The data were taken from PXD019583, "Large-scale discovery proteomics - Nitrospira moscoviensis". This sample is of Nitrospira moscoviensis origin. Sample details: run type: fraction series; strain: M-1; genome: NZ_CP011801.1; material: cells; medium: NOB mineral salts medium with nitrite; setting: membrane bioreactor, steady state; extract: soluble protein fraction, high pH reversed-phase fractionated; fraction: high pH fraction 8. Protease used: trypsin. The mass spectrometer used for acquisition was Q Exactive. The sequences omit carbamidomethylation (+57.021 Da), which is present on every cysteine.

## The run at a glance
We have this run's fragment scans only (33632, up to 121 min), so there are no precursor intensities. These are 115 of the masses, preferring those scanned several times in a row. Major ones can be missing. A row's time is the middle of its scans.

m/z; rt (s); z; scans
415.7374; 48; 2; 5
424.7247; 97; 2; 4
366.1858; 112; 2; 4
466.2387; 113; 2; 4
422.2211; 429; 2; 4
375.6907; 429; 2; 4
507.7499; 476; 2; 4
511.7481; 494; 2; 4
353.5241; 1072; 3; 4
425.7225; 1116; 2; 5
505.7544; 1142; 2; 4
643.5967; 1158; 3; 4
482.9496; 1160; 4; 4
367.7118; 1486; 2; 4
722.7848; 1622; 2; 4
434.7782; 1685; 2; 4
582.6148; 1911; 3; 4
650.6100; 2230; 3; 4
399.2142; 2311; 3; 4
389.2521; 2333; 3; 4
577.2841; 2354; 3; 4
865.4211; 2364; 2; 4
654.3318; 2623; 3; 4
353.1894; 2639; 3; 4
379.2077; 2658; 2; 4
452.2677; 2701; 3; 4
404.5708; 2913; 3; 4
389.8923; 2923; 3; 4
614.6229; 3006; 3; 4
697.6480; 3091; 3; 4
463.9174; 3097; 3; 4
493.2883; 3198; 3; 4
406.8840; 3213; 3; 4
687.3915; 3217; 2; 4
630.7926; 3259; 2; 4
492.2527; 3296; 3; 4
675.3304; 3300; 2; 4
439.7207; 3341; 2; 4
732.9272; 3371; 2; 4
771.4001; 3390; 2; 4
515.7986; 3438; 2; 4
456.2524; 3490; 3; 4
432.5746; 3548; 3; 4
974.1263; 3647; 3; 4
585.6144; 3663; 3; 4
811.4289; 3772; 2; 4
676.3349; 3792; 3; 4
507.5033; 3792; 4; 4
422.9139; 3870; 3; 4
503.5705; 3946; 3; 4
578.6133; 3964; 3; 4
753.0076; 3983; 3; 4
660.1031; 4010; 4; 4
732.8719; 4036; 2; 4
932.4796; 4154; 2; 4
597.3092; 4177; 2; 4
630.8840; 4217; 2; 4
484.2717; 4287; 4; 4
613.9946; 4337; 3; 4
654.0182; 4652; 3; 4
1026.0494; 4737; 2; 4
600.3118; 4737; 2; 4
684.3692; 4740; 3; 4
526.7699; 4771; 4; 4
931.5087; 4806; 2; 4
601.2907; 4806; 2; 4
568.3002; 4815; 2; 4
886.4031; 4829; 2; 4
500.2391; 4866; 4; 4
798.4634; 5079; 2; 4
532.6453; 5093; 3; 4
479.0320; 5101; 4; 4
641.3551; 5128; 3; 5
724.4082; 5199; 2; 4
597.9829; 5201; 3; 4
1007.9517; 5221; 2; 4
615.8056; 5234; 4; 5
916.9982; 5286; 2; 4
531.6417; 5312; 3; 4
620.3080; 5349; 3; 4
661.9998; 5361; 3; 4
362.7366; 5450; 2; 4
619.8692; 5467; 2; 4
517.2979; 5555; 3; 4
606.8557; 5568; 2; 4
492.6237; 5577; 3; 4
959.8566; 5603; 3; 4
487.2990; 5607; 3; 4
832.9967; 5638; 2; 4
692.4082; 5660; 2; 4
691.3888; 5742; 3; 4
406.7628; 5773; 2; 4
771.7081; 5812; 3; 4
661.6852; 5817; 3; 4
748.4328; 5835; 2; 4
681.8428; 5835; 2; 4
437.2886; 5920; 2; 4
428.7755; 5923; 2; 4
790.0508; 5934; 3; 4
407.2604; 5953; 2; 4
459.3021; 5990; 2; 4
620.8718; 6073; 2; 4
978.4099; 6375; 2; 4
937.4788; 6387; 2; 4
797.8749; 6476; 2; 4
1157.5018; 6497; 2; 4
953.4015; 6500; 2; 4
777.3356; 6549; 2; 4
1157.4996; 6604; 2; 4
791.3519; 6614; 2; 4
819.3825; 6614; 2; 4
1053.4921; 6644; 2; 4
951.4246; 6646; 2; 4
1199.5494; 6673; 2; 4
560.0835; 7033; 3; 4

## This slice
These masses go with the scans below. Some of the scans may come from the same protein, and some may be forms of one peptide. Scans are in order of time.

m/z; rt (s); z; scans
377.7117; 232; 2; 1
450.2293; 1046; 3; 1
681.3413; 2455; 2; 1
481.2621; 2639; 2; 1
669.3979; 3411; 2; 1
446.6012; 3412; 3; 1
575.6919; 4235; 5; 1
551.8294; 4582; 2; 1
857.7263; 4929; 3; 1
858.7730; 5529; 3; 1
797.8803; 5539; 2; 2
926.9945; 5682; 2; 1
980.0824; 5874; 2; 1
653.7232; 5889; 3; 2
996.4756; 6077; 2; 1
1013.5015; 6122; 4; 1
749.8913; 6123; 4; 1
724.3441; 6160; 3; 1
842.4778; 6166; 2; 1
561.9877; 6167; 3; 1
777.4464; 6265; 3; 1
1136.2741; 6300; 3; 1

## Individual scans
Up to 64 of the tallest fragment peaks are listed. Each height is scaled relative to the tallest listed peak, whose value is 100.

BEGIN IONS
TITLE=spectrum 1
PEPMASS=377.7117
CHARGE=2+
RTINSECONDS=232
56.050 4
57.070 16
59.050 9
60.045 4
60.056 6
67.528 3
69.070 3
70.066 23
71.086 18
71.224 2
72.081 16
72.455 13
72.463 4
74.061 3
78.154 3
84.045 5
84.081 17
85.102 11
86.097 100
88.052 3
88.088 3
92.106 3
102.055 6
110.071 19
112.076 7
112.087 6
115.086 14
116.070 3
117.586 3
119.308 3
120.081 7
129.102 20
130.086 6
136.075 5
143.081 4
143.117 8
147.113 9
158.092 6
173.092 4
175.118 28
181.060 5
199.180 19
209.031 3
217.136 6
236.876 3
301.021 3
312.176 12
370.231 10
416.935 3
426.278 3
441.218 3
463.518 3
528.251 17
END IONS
Call: no peptide assigned

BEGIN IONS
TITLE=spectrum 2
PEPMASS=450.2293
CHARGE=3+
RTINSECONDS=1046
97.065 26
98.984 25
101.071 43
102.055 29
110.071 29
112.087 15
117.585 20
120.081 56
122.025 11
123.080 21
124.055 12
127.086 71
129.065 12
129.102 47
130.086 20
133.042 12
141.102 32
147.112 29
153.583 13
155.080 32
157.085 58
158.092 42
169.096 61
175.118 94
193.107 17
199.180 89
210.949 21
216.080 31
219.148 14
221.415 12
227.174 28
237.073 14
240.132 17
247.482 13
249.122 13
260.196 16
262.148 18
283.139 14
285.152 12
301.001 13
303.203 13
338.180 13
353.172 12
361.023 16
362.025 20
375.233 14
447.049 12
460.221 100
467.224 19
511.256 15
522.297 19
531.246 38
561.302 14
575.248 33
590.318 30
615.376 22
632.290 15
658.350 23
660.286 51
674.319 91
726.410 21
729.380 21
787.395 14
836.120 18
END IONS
Call: RTSDAEVTNISR, probability 0.99
From: DUF2442 domain-containing protein (NITMOv2_0828, A0A0K2G8H6)
Assigned peaks: immonium E 102.055 | immonium R-NH3 112.087 | y1-NH3 158.092 | y1 175.118 | y2 262.148 | y3 375.233 | b5 531.246 | y5 590.318 | a6 632.290 | b6 660.286

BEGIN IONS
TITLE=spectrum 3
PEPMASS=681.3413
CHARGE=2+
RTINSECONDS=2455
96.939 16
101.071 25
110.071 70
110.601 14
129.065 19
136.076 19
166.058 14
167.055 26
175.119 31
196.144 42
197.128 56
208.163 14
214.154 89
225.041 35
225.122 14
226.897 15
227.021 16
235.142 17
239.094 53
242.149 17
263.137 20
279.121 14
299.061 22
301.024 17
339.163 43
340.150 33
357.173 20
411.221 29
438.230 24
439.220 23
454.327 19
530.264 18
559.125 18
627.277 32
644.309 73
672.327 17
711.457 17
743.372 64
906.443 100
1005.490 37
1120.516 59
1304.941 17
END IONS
Call: QIDVYVNGPGSGR, probability 0.99
From: Small ribosomal subunit protein uS11 (rpsK, A0A0K2G9W5)
Assigned peaks: a1 101.071 | immonium Y 136.076 | y1 175.119 | a2 214.154 | b2-NH3 225.122 | internal VY-CO 235.142 | b2 242.149 | internal VY 263.137 | b3-H2O 339.163 | b3-NH3 340.150 | b3 357.173 | b4-H2O 438.230 | b4-NH3 439.220 | y6 530.264 | y7-NH3 627.277 | y7 644.309 | p-H2O++ 672.327 | y8 743.372 | y9 906.443

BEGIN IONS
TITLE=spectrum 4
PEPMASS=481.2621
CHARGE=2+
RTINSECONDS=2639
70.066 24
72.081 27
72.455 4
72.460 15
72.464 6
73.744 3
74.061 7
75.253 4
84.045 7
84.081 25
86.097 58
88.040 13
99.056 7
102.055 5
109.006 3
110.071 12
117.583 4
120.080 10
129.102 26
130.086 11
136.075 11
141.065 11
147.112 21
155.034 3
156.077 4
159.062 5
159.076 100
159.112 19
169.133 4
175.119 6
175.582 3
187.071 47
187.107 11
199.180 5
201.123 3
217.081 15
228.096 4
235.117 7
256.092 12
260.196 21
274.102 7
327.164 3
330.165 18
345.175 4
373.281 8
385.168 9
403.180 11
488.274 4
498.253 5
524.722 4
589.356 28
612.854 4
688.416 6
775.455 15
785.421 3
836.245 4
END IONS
Call: DASVSEILK, probability 0.99
From: DUF2442 domain-containing protein (NITMOv2_0828, A0A0K2G8H6)
Assigned peaks: immonium V 72.081 | immonium E-H2O 84.045 | immonium K-NH3 84.081 | immonium L/I 86.097 | a1 88.040 | immonium E 102.055 | y1-H2O 129.102 | y1-NH3 130.086 | y1 147.112 | a2 159.076 | internal SV-CO 159.112 | b2 187.071 | internal SV 187.107 | internal SE 217.081 | b3-H2O 256.092 | y2 260.196 | b3 274.102 | internal SEI 330.165 | internal ASVS 345.175 | y3 373.281 | internal SVSE 403.180 | y5 589.356 | y6 688.416 | y7 775.455

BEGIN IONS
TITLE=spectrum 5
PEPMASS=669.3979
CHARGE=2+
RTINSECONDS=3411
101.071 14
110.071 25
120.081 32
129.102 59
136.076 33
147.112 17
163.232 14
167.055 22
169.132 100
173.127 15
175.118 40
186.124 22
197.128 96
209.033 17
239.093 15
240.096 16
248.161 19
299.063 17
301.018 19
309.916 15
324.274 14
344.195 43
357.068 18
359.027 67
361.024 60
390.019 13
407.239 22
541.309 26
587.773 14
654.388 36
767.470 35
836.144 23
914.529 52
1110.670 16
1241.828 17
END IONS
Call: AGVPVFIIGHVTK, probability 0.99
From: DNA repair protein RadA (radA, A0A0K2GBC9)
Assigned peaks: a2 101.071 | immonium H 110.071 | immonium F 120.081 | y1-H2O 129.102 | y1 147.112 | y2 248.161 | internal PVF 344.195 | internal IGHV 407.239 | y5 541.309 | y6 654.388 | y7 767.470 | y8 914.529 | y10 1110.670

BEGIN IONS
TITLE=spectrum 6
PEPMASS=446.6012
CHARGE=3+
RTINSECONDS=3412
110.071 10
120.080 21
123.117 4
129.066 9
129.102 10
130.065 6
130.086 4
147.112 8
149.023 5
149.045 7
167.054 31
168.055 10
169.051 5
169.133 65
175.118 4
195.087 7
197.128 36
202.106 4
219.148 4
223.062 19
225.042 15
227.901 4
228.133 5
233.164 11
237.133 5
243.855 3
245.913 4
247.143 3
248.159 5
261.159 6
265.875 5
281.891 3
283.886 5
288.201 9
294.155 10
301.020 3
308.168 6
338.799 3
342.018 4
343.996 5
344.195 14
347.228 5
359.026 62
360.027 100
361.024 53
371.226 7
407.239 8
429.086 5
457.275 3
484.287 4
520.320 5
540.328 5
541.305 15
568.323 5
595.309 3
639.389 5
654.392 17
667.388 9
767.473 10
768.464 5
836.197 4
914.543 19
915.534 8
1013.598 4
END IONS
The same neutral mass as scan 5, in a different charge state and at about the same time. The peaks in common include scan 5's y1, y2, y5, y6, y7 and y8.
Call: AGVPVFIIGHVTK, probability 0.99
From: DNA repair protein RadA (radA, A0A0K2GBC9)
Assigned peaks: immonium H 110.071 | immonium F 120.080 | b2 129.066 | y1-H2O 129.102 | y1-NH3 130.086 | y1 147.112 | b3 228.133 | y2 248.159 | y3 347.228 | y4 484.287 | y5 541.305 | y6 654.392 | y7 767.473 | y8 914.543 | y9 1013.598

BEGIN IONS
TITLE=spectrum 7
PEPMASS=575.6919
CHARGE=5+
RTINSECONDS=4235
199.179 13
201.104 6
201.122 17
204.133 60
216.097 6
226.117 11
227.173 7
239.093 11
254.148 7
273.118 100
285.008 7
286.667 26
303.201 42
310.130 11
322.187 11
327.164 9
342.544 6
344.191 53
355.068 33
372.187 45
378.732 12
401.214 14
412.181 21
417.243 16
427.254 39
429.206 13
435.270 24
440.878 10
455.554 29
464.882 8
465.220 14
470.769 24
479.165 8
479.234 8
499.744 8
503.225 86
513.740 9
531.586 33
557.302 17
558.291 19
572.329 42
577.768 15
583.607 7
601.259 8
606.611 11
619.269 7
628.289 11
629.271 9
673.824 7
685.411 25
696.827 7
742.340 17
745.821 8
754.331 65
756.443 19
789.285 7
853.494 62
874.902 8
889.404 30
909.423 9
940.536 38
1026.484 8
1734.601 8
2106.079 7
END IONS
Call: GNDRGELFHQTHDIAGSVSPALHLFR, probability 0.99
From: Dyp-type peroxidase (NITMOv2_0083, A0A0K2G6G9)
Assigned peaks: internal AGS 216.097 | y4++ 286.667 | y2 322.187 | y6++ 378.732 | y7++ 427.254 | y3 435.270 | b12+++ 464.882 | y8++ 470.769 | b13+++ 503.225 | b9++ 513.740 | y4 572.329 | b10++ 577.768 | b16+++ 583.607 | b11++ 628.289 | b6 629.271 | y5 685.411 | b12++ 696.827 | b7 742.340 | b13-NH3++ 745.821 | b13++ 754.331 | y6 756.443 | y7 853.494 | b16++ 874.902 | b8 889.404 | b17-H2O++ 909.423 | y8 940.536 | b9 1026.484

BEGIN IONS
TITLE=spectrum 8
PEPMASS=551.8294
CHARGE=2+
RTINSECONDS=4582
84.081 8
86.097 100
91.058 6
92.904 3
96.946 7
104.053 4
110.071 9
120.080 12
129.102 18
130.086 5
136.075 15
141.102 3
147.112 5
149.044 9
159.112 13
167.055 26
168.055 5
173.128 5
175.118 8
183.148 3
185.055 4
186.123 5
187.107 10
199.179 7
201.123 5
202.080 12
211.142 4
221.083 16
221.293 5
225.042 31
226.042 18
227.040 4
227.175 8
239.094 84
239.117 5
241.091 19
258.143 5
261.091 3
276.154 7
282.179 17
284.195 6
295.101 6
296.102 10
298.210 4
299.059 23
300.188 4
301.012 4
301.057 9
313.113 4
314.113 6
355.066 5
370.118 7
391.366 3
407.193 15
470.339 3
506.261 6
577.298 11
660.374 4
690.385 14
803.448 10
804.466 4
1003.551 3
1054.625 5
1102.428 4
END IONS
Call: VSLLLAVMEK, probability 0.99
From: DNA repair protein RadA (radA, A0A0K2GBC9)
Assigned peaks: immonium K-NH3 84.081 | immonium L/I 86.097 | immonium M 104.053 | y1-H2O 129.102 | y1-NH3 130.086 | y1 147.112 | a2 159.112 | b2 187.107 | y2-H2O 258.143 | y2 276.154 | b3-H2O 282.179 | internal LAV 284.195 | internal LLA 298.210 | b3 300.188 | y3 407.193 | y4 506.261 | y5 577.298 | y6 690.385

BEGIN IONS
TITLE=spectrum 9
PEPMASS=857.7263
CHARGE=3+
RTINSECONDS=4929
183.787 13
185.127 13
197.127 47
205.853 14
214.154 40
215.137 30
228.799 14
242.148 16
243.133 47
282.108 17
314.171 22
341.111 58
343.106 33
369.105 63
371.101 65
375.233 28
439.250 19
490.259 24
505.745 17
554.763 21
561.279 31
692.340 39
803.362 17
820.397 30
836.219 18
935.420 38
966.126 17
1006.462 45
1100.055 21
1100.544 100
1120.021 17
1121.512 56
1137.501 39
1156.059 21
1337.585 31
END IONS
Call: IEAAVHENEQIEAMADQMADTVR, probability 0.99
From: Tetratricopeptide repeat protein (NITMOv2_3816, A0A0K2GGZ1)
Assigned peaks: a2 215.137 | internal AAV 242.148 | b2 243.133 | b3 314.171 | y3 375.233 | y4 490.259 | y6 692.340 | y7-NH3 803.362 | y7 820.397 | y8 935.420 | y9 1006.462 | b10 1121.512 | y10 1137.501 | y12 1337.585

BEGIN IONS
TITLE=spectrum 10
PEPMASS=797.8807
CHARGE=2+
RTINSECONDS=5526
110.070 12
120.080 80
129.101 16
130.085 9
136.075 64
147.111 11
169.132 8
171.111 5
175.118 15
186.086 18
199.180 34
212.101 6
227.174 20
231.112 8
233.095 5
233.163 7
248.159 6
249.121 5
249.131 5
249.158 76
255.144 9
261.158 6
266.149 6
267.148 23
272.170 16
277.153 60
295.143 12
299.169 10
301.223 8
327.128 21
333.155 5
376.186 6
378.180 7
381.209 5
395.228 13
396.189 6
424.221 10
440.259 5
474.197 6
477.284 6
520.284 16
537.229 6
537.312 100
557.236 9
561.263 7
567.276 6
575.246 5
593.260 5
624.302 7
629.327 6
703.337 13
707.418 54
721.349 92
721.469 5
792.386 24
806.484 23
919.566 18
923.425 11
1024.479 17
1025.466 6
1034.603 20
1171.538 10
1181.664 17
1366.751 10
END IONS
Call: YLFFTMAPGGDFTK, probability 0.99
From: Dyp-type peroxidase (NITMOv2_0083, A0A0K2G6G9)
Assigned peaks: immonium F 120.080 | y1-H2O 129.101 | y1-NH3 130.085 | immonium Y 136.075 | y1 147.111 | internal PGG 212.101 | internal FT-H2O 231.112 | internal TM 233.095 | internal LF-CO 233.163 | y2 248.159 | internal FT 249.121 | a2 249.158 | internal LF 261.158 | internal FF-CO 267.148 | b2 277.153 | internal FF 295.143 | internal PGGD 327.128 | internal FFT-H2O 378.180 | y3 395.228 | internal FFT 396.189 | b3 424.221 | internal PGGDF 474.197 | y5 567.276 | internal PGGDFT 575.246 | y6 624.302 | y7-H2O 703.337 | y7 721.349 | y8 792.386 | y9 923.425 | y10 1024.479 | y11 1171.538
Likely co-fragmented peptide: LLGQFDLVGIPPAPR, 2+, precursor 796.96. Ions: y1 175.118 | b2 227.174 | y2 272.170 | y4 440.259 | y5 537.312 | y7 707.418 | y8 806.484 | y9 919.566 | y11 1181.664 | y13 1366.751

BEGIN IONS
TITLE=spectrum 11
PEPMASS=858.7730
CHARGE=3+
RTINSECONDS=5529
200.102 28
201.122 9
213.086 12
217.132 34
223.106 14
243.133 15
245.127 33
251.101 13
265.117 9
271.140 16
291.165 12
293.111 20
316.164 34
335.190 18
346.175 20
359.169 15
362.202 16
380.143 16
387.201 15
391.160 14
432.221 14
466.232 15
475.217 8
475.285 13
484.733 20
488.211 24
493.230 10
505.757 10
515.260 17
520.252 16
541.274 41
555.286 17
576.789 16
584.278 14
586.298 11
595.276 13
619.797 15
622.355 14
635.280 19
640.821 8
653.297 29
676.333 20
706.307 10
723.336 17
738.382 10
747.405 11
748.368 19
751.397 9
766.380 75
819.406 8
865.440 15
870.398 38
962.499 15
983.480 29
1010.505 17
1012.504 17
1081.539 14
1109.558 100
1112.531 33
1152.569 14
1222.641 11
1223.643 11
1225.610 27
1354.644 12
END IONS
Call: unidentified
Part of the spectrum fits: ISYELELFQEMSTK, 2+, precursor 859.42. Ions: b2 201.122 | y3 335.190 | y4 466.232 | b4 493.230 | y5 595.276 | y6 723.336 | y7 870.398 | y8 983.480 | y9 1112.531 | y10 1225.610

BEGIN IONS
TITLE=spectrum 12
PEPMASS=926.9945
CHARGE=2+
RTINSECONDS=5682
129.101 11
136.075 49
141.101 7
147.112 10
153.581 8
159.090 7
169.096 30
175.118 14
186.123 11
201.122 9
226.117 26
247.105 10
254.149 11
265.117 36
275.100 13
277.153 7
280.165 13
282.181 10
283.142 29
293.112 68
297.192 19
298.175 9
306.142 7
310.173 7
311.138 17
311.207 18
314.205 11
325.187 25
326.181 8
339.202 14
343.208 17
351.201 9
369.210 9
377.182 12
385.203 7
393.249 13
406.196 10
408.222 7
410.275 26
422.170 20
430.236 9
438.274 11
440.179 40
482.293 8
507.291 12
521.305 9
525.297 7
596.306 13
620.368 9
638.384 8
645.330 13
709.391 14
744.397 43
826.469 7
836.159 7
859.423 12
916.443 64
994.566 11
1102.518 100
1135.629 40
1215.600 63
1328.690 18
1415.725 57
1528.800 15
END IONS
Call: VGPALSLLWGDVTNSPAR, probability 0.99
From: YkgJ family cysteine cluster protein (NITMOv2_4417, A0A0K2GJI4)
Assigned peaks: a2 129.101 | internal PA-CO 141.101 | immonium W 159.090 | internal PA 169.096 | y1 175.118 | internal LS 201.122 | internal GPA 226.117 | b3 254.149 | internal PAL 282.181 | a4 297.192 | internal LSL 314.205 | b4 325.187 | y3-NH3 326.181 | internal GPAL 339.202 | y3 343.208 | internal PALS 369.210 | a5 410.275 | y4 430.236 | b5 438.274 | internal PALSL 482.293 | b6-H2O 507.291 | b6 525.297 | b7-H2O 620.368 | b7 638.384 | y6 645.330 | y7 744.397 | y8 859.423 | y9 916.443 | b10 994.566 | y10 1102.518 | y11 1215.600 | y12 1328.690 | y13 1415.725 | y14 1528.800

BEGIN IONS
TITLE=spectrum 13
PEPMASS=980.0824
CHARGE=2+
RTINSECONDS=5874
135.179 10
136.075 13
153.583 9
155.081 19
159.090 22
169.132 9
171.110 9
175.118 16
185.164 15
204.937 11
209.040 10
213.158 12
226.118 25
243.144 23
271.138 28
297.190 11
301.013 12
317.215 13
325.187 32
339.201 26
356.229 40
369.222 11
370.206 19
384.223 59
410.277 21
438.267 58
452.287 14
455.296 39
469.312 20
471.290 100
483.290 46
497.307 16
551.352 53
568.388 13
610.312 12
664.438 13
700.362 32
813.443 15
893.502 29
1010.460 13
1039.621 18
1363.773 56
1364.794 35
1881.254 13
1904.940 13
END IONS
Call: VLGGGVIPGAVILIGGDPGIGK, probability 0.90
From: DNA repair protein RadA (radA, A0A0K2GBC9)
Assigned peaks: a2 185.164 | b2 213.158 | internal PGA 226.118 | internal GGGV 271.138 | y3 317.215 | internal PGAV 325.187 | internal IPGA 339.201 | y4-H2O 356.229 | b5 384.223 | internal PGAVI 438.267 | a6 455.296 | y5 471.290 | b6 483.290 | internal PGAVIL 551.352 | y8 700.362 | y9 813.443 | y11 1039.621 | y15 1363.773

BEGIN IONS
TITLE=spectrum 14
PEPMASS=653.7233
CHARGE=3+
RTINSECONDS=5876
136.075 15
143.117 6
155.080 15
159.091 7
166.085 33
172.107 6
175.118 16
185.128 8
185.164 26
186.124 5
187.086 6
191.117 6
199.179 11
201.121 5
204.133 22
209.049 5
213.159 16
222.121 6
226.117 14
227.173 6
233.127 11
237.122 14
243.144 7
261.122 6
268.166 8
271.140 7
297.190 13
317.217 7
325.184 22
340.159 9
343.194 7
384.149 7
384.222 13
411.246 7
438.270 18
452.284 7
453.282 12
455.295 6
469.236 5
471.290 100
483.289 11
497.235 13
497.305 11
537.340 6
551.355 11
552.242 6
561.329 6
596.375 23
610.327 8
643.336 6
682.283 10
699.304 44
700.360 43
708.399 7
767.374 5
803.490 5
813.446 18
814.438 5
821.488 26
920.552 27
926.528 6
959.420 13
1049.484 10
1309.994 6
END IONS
The same neutral mass as scan 13, at another charge and at about the same time. Recurring here: that scan's b2, b5, b6, y3, y5, y8 and y9.
Call: VLGGGVIPGAVILIGGDPGIGK, probability 0.99
From: DNA repair protein RadA (radA, A0A0K2GBC9)
Assigned peaks: internal PG 155.080 | a2 185.164 | y2-H2O 186.124 | internal IL-CO 199.179 | y2 204.133 | b2 213.159 | internal PGA 226.117 | internal IL 227.173 | internal IPG 268.166 | internal GGGV 271.140 | y3 317.217 | internal PGAV 325.184 | b5 384.222 | internal PGAVI 438.270 | a6 455.295 | y5 471.290 | b6 483.289 | internal PGAVIL 551.355 | y12-NH3++ 561.329 | b7 596.375 | y7 643.336 | y8 700.360 | y9 813.446 | b10 821.488 | b11 920.552 | y10 926.528

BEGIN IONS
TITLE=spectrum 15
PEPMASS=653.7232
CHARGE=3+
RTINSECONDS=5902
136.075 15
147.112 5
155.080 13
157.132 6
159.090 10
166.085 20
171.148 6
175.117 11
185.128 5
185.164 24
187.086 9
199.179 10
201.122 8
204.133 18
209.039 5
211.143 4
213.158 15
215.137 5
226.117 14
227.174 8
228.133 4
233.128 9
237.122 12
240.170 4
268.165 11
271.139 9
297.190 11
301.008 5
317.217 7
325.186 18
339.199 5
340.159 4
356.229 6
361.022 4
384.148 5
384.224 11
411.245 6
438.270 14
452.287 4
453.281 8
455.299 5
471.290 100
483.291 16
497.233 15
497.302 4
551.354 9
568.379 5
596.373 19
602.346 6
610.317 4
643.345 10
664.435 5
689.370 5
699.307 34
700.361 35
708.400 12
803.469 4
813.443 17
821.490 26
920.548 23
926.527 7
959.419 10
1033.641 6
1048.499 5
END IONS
The same precursor as scan 14 and at about the same time. The peaks in common include that scan's b11, y2, y3, y5, y7, y8, y9 and y10.
Call: VLGGGVIPGAVILIGGDPGIGK, probability 0.99
From: DNA repair protein RadA (radA, A0A0K2GBC9)
Assigned peaks: y1 147.112 | internal PG 155.080 | a2 185.164 | internal IL-CO 199.179 | y2 204.133 | internal IP 211.143 | b2 213.158 | internal PGA 226.117 | internal IL 227.174 | internal LGG 228.133 | internal IPG 268.165 | internal GGGV 271.139 | y3 317.217 | internal PGAV 325.186 | internal IPGA 339.199 | y4-H2O 356.229 | b5 384.224 | internal PGAVI 438.270 | a6 455.299 | y5 471.290 | b6 483.291 | internal PGAVIL 551.354 | a7 568.379 | b7 596.373 | y7 643.345 | y8 700.361 | b10-H2O 803.469 | y9 813.443 | b10 821.490 | b11 920.548 | y10 926.527 | b12 1033.641

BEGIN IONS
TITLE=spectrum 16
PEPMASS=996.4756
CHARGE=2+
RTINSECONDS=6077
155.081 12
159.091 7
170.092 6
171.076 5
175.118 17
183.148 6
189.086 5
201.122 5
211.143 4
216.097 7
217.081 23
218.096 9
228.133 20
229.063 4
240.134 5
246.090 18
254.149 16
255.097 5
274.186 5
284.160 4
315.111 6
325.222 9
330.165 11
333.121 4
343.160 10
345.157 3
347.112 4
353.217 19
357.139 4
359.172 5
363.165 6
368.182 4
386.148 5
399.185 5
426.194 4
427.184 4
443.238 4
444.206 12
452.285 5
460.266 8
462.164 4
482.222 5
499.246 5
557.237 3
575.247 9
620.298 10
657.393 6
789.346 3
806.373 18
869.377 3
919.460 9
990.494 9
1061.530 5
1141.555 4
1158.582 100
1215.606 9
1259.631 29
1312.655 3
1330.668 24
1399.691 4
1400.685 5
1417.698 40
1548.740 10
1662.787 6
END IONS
Call: TDINMSATPAALWCWVR, probability 0.99
From: Dyp-type peroxidase (NITMOv2_0083, A0A0K2G6G9)
Assigned peaks: immonium W 159.091 | y1 175.118 | a2 189.086 | b2 217.081 | internal NM-CO 218.096 | internal IN 228.133 | internal PAA 240.134 | internal NM 246.090 | y2 274.186 | internal NMS-H2O 315.111 | b3 330.165 | internal NMS 333.121 | internal DIN 343.160 | internal PAAL 353.217 | internal INM 359.172 | b4-H2O 426.194 | b4-NH3 427.184 | y3-NH3 443.238 | b4 444.206 | y3 460.266 | b5-H2O 557.237 | b5 575.247 | y4 620.298 | y5-NH3 789.346 | y5 806.373 | y6 919.460 | y7 990.494 | y8 1061.530 | y9-NH3 1141.555 | y9 1158.582 | y10 1259.631 | y11-H2O 1312.655 | y11 1330.668 | y12-H2O 1399.691 | y12-NH3 1400.685 | y12 1417.698 | y13 1548.740 | y14 1662.787

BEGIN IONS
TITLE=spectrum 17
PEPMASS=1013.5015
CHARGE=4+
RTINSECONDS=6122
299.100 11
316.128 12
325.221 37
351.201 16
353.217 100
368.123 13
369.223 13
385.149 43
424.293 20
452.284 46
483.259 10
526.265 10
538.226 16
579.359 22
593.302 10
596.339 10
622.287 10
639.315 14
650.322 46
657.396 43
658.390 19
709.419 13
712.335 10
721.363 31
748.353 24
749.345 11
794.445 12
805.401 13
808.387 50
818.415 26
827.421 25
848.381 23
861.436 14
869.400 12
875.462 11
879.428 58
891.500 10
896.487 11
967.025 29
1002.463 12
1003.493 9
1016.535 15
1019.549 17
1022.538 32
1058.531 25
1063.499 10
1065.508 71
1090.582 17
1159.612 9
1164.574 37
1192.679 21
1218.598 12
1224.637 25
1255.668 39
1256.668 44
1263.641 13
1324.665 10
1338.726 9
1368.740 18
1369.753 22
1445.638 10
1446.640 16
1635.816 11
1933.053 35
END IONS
Call: IVQSGVAHVQASFNNTIVTITDMSGN[Deamidated]TVVWASAGNQGFK selected as M+1, probability 0.70; else IVQSGVAHVQASFNNTIVTITDMSGNTVVWASAGNQGFK selected as M+2, probability 0.10
The 1 Da shift has two readings: isotope or deamidation.
From: Small ribosomal subunit protein uS11 (rpsK, A0A0K2G9W5), if the peptide is right
Assigned peaks (top candidate): y3 351.201 | y5 593.302 | y6 650.322 | y7 721.363 | y8 808.387 | b16-H2O++ 818.415 | b16++ 827.421 | y17-NH3++ 869.400 | y9 879.428 | b9 891.500 | b10 1019.549 | y10 1065.508 | b12-H2O 1159.612 | y11 1164.574 | y12 1263.641 | b16-H2O 1635.816

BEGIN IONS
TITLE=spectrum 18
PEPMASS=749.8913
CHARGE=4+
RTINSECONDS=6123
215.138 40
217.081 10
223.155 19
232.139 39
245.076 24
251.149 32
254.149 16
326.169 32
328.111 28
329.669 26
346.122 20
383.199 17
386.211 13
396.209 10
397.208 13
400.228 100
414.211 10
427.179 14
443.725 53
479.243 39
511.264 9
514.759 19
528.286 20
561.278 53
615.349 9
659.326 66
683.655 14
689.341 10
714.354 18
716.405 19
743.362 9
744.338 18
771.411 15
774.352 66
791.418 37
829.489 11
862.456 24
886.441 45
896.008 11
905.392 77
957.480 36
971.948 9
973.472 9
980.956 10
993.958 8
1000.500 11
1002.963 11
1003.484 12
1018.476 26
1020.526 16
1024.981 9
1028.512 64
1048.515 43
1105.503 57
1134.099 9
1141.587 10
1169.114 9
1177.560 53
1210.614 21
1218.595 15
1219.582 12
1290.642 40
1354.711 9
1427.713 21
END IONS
Call: TIDETVANLKEAVALHLEGEAPAMFGLR selected as M+1, probability 0.90
From: HicB-like antitoxin of toxin-antitoxin system domain-containing protein (NITMOv2_4787, A0A0K2GJM5)
Assigned peaks: b2 215.138 | internal DET-H2O 328.111 | internal DET 346.122 | y7++ 396.209 | b6 659.326 | y13++ 714.354 | y7 791.418 | y8 862.456 | b9 957.480 | y10 1048.515 | y22++ 1169.114 | y11 1177.560 | y12 1290.642 | y13 1427.713

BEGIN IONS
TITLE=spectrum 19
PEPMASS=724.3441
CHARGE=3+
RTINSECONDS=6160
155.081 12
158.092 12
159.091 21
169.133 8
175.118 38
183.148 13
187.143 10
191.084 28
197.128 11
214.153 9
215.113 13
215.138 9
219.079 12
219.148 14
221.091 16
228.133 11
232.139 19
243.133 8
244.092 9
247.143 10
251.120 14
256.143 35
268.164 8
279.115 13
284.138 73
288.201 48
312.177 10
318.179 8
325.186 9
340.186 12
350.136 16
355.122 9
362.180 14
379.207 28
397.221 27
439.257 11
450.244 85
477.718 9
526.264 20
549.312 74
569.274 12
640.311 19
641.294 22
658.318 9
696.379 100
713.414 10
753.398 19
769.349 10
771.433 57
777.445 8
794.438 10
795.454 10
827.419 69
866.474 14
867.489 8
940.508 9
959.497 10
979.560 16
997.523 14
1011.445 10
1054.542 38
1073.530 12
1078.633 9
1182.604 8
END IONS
Call: SMPWIEDQQGGLMFVAFGR selected as M+2, probability 0.98
From: Dyp-type peroxidase (NITMOv2_0083, A0A0K2G6G9)
Assigned peaks: y1-NH3 158.092 | immonium W 159.091 | y1 175.118 | a2 191.084 | y2-NH3 215.113 | internal IE-CO 215.138 | b2 219.079 | internal FV-CO 219.148 | internal GGL 228.133 | y2 232.139 | internal IE 243.133 | internal DQ 244.092 | internal FV 247.143 | internal MF-CO 251.120 | internal PW-CO 256.143 | internal MF 279.115 | internal PW 284.138 | internal FVA 318.179 | y3-NH3 362.180 | y3 379.207 | internal PWI 397.221 | y4 450.244 | internal PWIE 526.264 | y5 549.312 | internal PWIED 641.294 | y6 696.379 | y14-NH3++ 769.349 | y7 827.419 | y8 940.508 | y9 997.523 | y10 1054.542 | y11 1182.604

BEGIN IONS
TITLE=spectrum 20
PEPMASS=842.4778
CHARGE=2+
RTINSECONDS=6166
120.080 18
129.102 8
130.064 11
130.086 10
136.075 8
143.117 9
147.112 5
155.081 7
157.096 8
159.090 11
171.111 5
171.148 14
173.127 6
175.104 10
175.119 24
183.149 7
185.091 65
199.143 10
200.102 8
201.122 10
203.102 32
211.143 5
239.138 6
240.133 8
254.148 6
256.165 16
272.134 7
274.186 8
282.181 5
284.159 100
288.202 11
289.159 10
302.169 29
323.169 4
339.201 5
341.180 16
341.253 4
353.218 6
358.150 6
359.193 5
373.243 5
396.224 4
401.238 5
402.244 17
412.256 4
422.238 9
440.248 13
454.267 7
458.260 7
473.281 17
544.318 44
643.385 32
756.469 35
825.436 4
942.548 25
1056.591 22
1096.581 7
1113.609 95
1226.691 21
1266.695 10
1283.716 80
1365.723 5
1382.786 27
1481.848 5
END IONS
Call: TTVVGIGNWLVAALNR, probability 0.99
From: Dyp-type peroxidase (NITMOv2_0083, A0A0K2G6G9)
Assigned peaks: internal VG-CO 129.102 | internal GI-CO 143.117 | internal VG 157.096 | immonium W 159.090 | internal GI 171.111 | internal VV-CO 171.148 | internal TV-CO 173.127 | y1 175.119 | b2-H2O 185.091 | internal VV 199.143 | internal TV 201.122 | b2 203.102 | internal VVG 256.165 | y2-NH3 272.134 | b3-H2O 284.159 | y2 289.159 | b3 302.169 | internal GNW 358.150 | a4 373.243 | b4 401.238 | y3 402.244 | b5-H2O 440.248 | b5 458.260 | y4 473.281 | y5 544.318 | y6 643.385 | y7 756.469 | y8 942.548 | y9 1056.591 | y10-NH3 1096.581 | y10 1113.609 | y11 1226.691 | y12-NH3 1266.695 | y12 1283.716 | y13 1382.786 | y14 1481.848

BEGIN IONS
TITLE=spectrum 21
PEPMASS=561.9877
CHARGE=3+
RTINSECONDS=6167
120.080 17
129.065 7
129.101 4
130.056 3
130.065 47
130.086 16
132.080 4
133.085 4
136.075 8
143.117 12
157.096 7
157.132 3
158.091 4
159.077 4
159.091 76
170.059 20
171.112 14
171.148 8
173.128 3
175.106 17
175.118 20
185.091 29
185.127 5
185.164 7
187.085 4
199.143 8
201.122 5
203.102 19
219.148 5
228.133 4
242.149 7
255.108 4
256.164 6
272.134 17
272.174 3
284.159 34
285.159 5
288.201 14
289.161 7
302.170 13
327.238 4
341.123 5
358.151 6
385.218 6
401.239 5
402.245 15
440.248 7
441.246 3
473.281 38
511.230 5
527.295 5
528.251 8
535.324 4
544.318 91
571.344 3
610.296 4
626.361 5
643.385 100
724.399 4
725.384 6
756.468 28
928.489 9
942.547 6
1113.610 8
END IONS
The same neutral mass as scan 20, at another charge and at about the same time. Recurring here: scan 20's y2, y3, y4, y5, y6, y7, y8 and y10.
Call: TTVVGIGNWLVAALNR, probability 0.99
From: Dyp-type peroxidase (NITMOv2_0083, A0A0K2G6G9)
Assigned peaks: internal VG-CO 129.101 | internal GI-CO 143.117 | internal VG 157.096 | internal AL-CO 157.132 | y1-NH3 158.091 | immonium W 159.091 | internal GI 171.112 | internal VV-CO 171.148 | internal TV-CO 173.128 | a2 175.106 | y1 175.118 | b2-H2O 185.091 | internal AL 185.127 | internal VV 199.143 | internal TV 201.122 | b2 203.102 | internal LN 228.133 | internal VAA 242.149 | internal VVG 256.164 | y2-NH3 272.134 | b3-H2O 284.159 | y2 289.161 | b3 302.170 | internal GNW 358.151 | y3-NH3 385.218 | b4 401.239 | y3 402.245 | b5-H2O 440.248 | y4 473.281 | y5-NH3 527.295 | y5 544.318 | b6 571.344 | y6-NH3 626.361 | y6 643.385 | b8-H2O 724.399 | b8-NH3 725.384 | y7 756.468 | b9 928.489 | y8 942.547 | y10 1113.610

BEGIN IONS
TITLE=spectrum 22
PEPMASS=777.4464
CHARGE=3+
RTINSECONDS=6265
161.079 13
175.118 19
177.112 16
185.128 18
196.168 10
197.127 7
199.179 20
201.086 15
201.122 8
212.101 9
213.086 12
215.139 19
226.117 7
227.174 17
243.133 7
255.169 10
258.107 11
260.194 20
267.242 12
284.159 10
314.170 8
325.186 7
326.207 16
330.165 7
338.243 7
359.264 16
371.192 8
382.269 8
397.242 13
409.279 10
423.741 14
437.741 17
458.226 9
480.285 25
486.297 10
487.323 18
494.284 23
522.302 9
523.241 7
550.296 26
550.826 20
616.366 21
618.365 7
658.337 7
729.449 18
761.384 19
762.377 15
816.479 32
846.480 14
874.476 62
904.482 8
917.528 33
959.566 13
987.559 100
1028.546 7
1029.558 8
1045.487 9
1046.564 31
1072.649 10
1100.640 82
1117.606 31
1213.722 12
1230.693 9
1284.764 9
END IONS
Call: LGIEHPNLLILAETSLEQVLK, probability 0.99
From: DNA repair protein RadA (radA, A0A0K2GBC9)
Assigned peaks: internal LA 185.128 | internal LL-CO 199.179 | internal AE 201.086 | internal SL 201.122 | internal PN 212.101 | internal IE-CO 215.139 | internal LL 227.174 | internal IE 243.133 | internal EQ 258.107 | y2 260.194 | internal LAE 314.170 | internal PNL 325.186 | internal SLE 330.165 | y3 359.264 | internal LEQ 371.192 | b8++ 437.741 | internal SLEQ 458.226 | y4 487.323 | b9++ 494.284 | a5 522.302 | b5 550.296 | b10++ 550.826 | y5 616.366 | y6 729.449 | b7 761.384 | y7 816.479 | a8 846.480 | b8 874.476 | y8 917.528 | a9 959.566 | b9 987.559 | y9 1046.564 | a10 1072.649 | b10 1100.640 | y10 1117.606 | b11 1213.722 | y11 1230.693 | b12 1284.764

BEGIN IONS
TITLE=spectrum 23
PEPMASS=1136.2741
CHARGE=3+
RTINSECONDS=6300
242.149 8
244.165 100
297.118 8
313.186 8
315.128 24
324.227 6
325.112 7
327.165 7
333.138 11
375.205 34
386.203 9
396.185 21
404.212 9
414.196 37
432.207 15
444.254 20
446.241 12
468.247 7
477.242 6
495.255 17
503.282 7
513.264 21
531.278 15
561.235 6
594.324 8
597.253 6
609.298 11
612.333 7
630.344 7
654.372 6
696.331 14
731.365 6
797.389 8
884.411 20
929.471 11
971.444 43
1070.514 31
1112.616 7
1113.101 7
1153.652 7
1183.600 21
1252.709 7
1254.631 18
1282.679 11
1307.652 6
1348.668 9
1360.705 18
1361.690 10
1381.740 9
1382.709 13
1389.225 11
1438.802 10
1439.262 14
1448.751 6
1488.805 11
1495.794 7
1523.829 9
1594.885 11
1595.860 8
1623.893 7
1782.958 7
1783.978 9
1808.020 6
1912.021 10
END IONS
Call: STGSVVVSSLEGTRPILVELQALVSSTSYAMPK, probability 0.99
From: DNA repair protein RadA (radA, A0A0K2GBC9)
Assigned peaks: internal LQ 242.149 | y2 244.165 | internal LQA 313.186 | b4-H2O 315.128 | internal PIL 324.227 | b4 333.138 | y3 375.205 | a5 404.212 | b5-H2O 414.196 | b5 432.207 | y4 446.241 | a6 503.282 | b6-H2O 513.264 | b6 531.278 | y5 609.298 | b7-H2O 612.333 | b7 630.344 | y6 696.331 | y7 797.389 | y8 884.411 | y9 971.444 | y10 1070.514 | b22++ 1112.616 | y11 1183.600 | y12 1254.631 | b14 1360.705 | y13 1382.709 | y26++ 1389.225 | y27++ 1438.802 | y14 1495.794 | b19 1912.021

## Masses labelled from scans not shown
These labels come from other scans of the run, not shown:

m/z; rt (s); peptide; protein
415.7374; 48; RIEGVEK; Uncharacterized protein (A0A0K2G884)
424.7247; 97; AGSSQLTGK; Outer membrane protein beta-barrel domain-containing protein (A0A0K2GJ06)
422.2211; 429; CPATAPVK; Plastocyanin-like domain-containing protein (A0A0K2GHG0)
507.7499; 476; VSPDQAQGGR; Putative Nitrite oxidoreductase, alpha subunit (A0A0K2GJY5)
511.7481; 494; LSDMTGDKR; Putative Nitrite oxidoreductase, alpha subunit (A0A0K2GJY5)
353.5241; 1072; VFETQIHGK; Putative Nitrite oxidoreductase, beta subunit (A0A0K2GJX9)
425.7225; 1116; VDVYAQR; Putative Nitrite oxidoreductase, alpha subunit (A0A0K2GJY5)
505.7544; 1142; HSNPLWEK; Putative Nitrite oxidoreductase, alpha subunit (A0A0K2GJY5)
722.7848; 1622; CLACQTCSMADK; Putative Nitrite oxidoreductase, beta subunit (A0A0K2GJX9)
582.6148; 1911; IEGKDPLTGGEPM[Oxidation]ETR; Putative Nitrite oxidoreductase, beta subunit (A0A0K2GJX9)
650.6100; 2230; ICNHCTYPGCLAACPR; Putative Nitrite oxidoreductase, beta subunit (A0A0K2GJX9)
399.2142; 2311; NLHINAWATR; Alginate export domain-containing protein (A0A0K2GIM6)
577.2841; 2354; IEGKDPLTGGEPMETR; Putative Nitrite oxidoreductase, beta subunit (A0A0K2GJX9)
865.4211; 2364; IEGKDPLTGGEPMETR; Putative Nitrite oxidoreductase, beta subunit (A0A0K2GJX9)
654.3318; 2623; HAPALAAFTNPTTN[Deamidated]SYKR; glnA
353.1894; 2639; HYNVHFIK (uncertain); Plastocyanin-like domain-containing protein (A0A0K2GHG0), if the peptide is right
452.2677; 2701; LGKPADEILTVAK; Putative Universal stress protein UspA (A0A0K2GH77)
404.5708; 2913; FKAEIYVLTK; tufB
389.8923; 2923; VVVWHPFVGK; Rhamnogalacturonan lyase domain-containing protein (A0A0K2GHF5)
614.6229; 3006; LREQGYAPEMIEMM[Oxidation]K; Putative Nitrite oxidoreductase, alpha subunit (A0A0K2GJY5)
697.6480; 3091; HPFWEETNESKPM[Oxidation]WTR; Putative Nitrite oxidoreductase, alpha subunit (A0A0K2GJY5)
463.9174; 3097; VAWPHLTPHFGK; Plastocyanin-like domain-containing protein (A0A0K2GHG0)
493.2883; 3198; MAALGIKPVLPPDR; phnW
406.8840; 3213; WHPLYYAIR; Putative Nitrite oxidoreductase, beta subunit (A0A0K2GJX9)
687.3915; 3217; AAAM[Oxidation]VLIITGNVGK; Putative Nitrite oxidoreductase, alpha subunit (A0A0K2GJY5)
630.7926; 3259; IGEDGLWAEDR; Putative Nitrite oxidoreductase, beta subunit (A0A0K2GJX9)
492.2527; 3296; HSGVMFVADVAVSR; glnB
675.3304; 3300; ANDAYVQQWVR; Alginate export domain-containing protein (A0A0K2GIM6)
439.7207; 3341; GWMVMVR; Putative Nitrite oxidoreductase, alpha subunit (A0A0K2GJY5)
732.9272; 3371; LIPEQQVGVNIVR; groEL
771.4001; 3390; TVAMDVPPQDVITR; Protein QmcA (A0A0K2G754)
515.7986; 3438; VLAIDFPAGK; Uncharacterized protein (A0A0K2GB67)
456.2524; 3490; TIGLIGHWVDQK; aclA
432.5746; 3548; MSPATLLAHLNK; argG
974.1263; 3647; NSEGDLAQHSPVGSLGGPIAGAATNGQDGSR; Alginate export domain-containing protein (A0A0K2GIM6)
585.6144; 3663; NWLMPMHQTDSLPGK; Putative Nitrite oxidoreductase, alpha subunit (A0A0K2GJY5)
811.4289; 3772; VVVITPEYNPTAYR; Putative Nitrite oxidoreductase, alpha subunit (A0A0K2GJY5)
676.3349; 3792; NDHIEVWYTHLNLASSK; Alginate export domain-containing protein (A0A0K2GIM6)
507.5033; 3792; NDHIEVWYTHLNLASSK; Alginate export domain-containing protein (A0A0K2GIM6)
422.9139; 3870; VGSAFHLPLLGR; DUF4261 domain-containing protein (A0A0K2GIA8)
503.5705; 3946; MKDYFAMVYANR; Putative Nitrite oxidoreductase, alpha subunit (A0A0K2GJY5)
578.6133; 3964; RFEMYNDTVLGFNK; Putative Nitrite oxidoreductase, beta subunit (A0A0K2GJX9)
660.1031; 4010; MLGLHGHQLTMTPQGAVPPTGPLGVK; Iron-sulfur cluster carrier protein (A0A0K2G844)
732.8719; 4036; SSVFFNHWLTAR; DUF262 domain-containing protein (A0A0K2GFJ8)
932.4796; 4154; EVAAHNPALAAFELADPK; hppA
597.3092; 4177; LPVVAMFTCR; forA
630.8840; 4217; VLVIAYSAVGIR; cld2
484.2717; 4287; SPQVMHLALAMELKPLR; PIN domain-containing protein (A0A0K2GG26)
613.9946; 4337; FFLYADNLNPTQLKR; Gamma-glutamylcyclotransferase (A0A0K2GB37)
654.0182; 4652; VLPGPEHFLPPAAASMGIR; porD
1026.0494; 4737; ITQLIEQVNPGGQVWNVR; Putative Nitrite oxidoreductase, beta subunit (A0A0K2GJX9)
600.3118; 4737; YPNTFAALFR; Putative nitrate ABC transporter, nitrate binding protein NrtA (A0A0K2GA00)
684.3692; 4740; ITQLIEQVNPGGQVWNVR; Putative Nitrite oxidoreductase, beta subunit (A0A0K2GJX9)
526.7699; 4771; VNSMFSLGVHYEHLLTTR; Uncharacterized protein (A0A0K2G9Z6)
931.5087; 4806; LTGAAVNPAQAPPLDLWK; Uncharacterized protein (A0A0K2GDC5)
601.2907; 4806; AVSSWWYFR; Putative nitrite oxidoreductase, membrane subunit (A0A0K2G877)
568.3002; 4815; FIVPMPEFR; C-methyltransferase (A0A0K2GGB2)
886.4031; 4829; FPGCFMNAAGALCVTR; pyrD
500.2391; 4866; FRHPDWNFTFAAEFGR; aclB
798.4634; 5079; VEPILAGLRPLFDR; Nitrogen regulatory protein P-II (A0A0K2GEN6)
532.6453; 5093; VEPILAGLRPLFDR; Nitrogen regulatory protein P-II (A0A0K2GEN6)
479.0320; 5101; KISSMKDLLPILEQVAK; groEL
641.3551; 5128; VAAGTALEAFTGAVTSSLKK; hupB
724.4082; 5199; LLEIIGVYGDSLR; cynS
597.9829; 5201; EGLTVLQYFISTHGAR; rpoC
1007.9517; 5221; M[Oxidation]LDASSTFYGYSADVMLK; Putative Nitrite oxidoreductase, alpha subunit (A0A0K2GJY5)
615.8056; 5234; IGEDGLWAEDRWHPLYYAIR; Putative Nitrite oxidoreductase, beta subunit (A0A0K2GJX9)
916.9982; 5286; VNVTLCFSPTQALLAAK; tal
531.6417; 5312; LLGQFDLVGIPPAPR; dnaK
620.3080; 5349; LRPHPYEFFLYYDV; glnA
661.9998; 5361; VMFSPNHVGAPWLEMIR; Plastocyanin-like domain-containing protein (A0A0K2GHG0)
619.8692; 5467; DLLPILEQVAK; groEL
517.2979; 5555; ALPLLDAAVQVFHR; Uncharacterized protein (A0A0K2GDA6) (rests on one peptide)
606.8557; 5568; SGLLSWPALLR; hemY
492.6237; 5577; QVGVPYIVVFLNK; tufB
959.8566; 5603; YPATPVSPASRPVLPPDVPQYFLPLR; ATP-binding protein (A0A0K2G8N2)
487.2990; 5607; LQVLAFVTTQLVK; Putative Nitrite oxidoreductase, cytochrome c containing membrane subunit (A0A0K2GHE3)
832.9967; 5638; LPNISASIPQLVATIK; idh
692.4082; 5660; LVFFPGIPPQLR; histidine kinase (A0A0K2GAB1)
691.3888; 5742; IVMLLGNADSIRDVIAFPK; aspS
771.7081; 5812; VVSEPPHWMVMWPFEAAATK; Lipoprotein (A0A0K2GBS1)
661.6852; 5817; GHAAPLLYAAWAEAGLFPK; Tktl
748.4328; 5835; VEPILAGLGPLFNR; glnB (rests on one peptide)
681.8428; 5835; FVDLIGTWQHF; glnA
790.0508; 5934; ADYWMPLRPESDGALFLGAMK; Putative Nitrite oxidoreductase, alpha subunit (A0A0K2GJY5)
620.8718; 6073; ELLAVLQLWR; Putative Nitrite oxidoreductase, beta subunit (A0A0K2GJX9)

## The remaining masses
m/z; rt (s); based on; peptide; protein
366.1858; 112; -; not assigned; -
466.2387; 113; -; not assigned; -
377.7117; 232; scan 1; not assigned; -
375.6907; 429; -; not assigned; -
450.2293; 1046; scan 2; RTSDAEVTNISR; DUF2442 domain-containing protein (A0A0K2G8H6)
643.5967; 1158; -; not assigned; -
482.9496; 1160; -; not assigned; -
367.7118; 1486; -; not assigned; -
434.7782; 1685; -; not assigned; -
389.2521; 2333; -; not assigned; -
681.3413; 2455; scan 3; QIDVYVNGPGSGR; rpsK
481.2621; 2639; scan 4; DASVSEILK; DUF2442 domain-containing protein (A0A0K2G8H6)
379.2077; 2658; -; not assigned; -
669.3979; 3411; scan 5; AGVPVFIIGHVTK; radA
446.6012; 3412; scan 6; AGVPVFIIGHVTK; radA
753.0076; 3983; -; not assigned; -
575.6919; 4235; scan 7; GNDRGELFHQTHDIAGSVSPALHLFR; Dyp-type peroxidase (A0A0K2G6G9)
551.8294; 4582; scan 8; VSLLLAVMEK; radA
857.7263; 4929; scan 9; IEAAVHENEQIEAMADQMADTVR; Tetratricopeptide repeat protein (A0A0K2GGZ1)
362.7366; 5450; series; probably an ethoxylated polymer, in a series 44.026 Da apart in neutral mass; -
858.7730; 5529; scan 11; not assigned; -
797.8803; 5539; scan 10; YLFFTMAPGGDFTK; Dyp-type peroxidase (A0A0K2G6G9)
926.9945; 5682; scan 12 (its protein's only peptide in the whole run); VGPALSLLWGDVTNSPAR; YkgJ family cysteine cluster protein (A0A0K2GJI4) (rests on one peptide)
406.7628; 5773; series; probably an ethoxylated polymer, in a series 44.026 Da apart in neutral mass; -
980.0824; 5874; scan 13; VLGGGVIPGAVILIGGDPGIGK; radA
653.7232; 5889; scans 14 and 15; VLGGGVIPGAVILIGGDPGIGK; radA
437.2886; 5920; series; probably an ethoxylated polymer, in a series 44.026 Da apart in neutral mass; -
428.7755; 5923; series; probably an ethoxylated polymer, in a series 44.026 Da apart in neutral mass; -
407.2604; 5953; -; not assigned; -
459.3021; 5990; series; probably an ethoxylated polymer, in a series 44.026 Da apart in neutral mass; -
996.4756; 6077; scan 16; TDINMSATPAALWCWVR; Dyp-type peroxidase (A0A0K2G6G9)
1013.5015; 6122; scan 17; IVQSGVAHVQASFNNTIVTITDMSGN[Deamidated]TVVWASAGNQGFK selected as M+1 (uncertain); rpsK, if the peptide is right
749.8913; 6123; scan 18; TIDETVANLKEAVALHLEGEAPAMFGLR selected as M+1; HicB-like antitoxin of toxin-antitoxin system domain-containing protein (A0A0K2GJM5)
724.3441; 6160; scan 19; SMPWIEDQQGGLMFVAFGR selected as M+2; Dyp-type peroxidase (A0A0K2G6G9)
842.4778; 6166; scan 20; TTVVGIGNWLVAALNR; Dyp-type peroxidase (A0A0K2G6G9)
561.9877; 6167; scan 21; TTVVGIGNWLVAALNR; Dyp-type peroxidase (A0A0K2G6G9)
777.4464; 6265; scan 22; LGIEHPNLLILAETSLEQVLK; radA
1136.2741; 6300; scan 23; STGSVVVSSLEGTRPILVELQALVSSTSYAMPK; radA
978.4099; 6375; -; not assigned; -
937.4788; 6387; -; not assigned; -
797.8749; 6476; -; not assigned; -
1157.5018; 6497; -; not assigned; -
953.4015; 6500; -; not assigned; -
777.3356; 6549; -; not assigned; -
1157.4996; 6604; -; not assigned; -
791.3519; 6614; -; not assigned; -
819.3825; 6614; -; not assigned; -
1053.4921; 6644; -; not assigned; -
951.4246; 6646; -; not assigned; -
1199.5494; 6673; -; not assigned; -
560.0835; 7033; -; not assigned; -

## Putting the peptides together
- Scans 2 and 4: 2 peptides of DUF2442 domain-containing protein (NITMOv2_0828, A0A0K2G8H6). These scans cover residues 9-20 and 44-52 of its 102 residues.
- Scans 5, 6, 8, 13, 14, 15, 22 and 23: 5 peptides of DNA repair protein RadA (radA, A0A0K2GBC9). These scans cover residues 79-100, 137-157, 204-216, 288-320 and 331-340 of its 453 residues.
- Scans 7, 10, 16, 19, 20 and 21: 5 peptides of Dyp-type peroxidase (NITMOv2_0083, A0A0K2G6G9). These scans cover residues 18-31, 44-59, 73-115 and 223-241 of its 294 residues.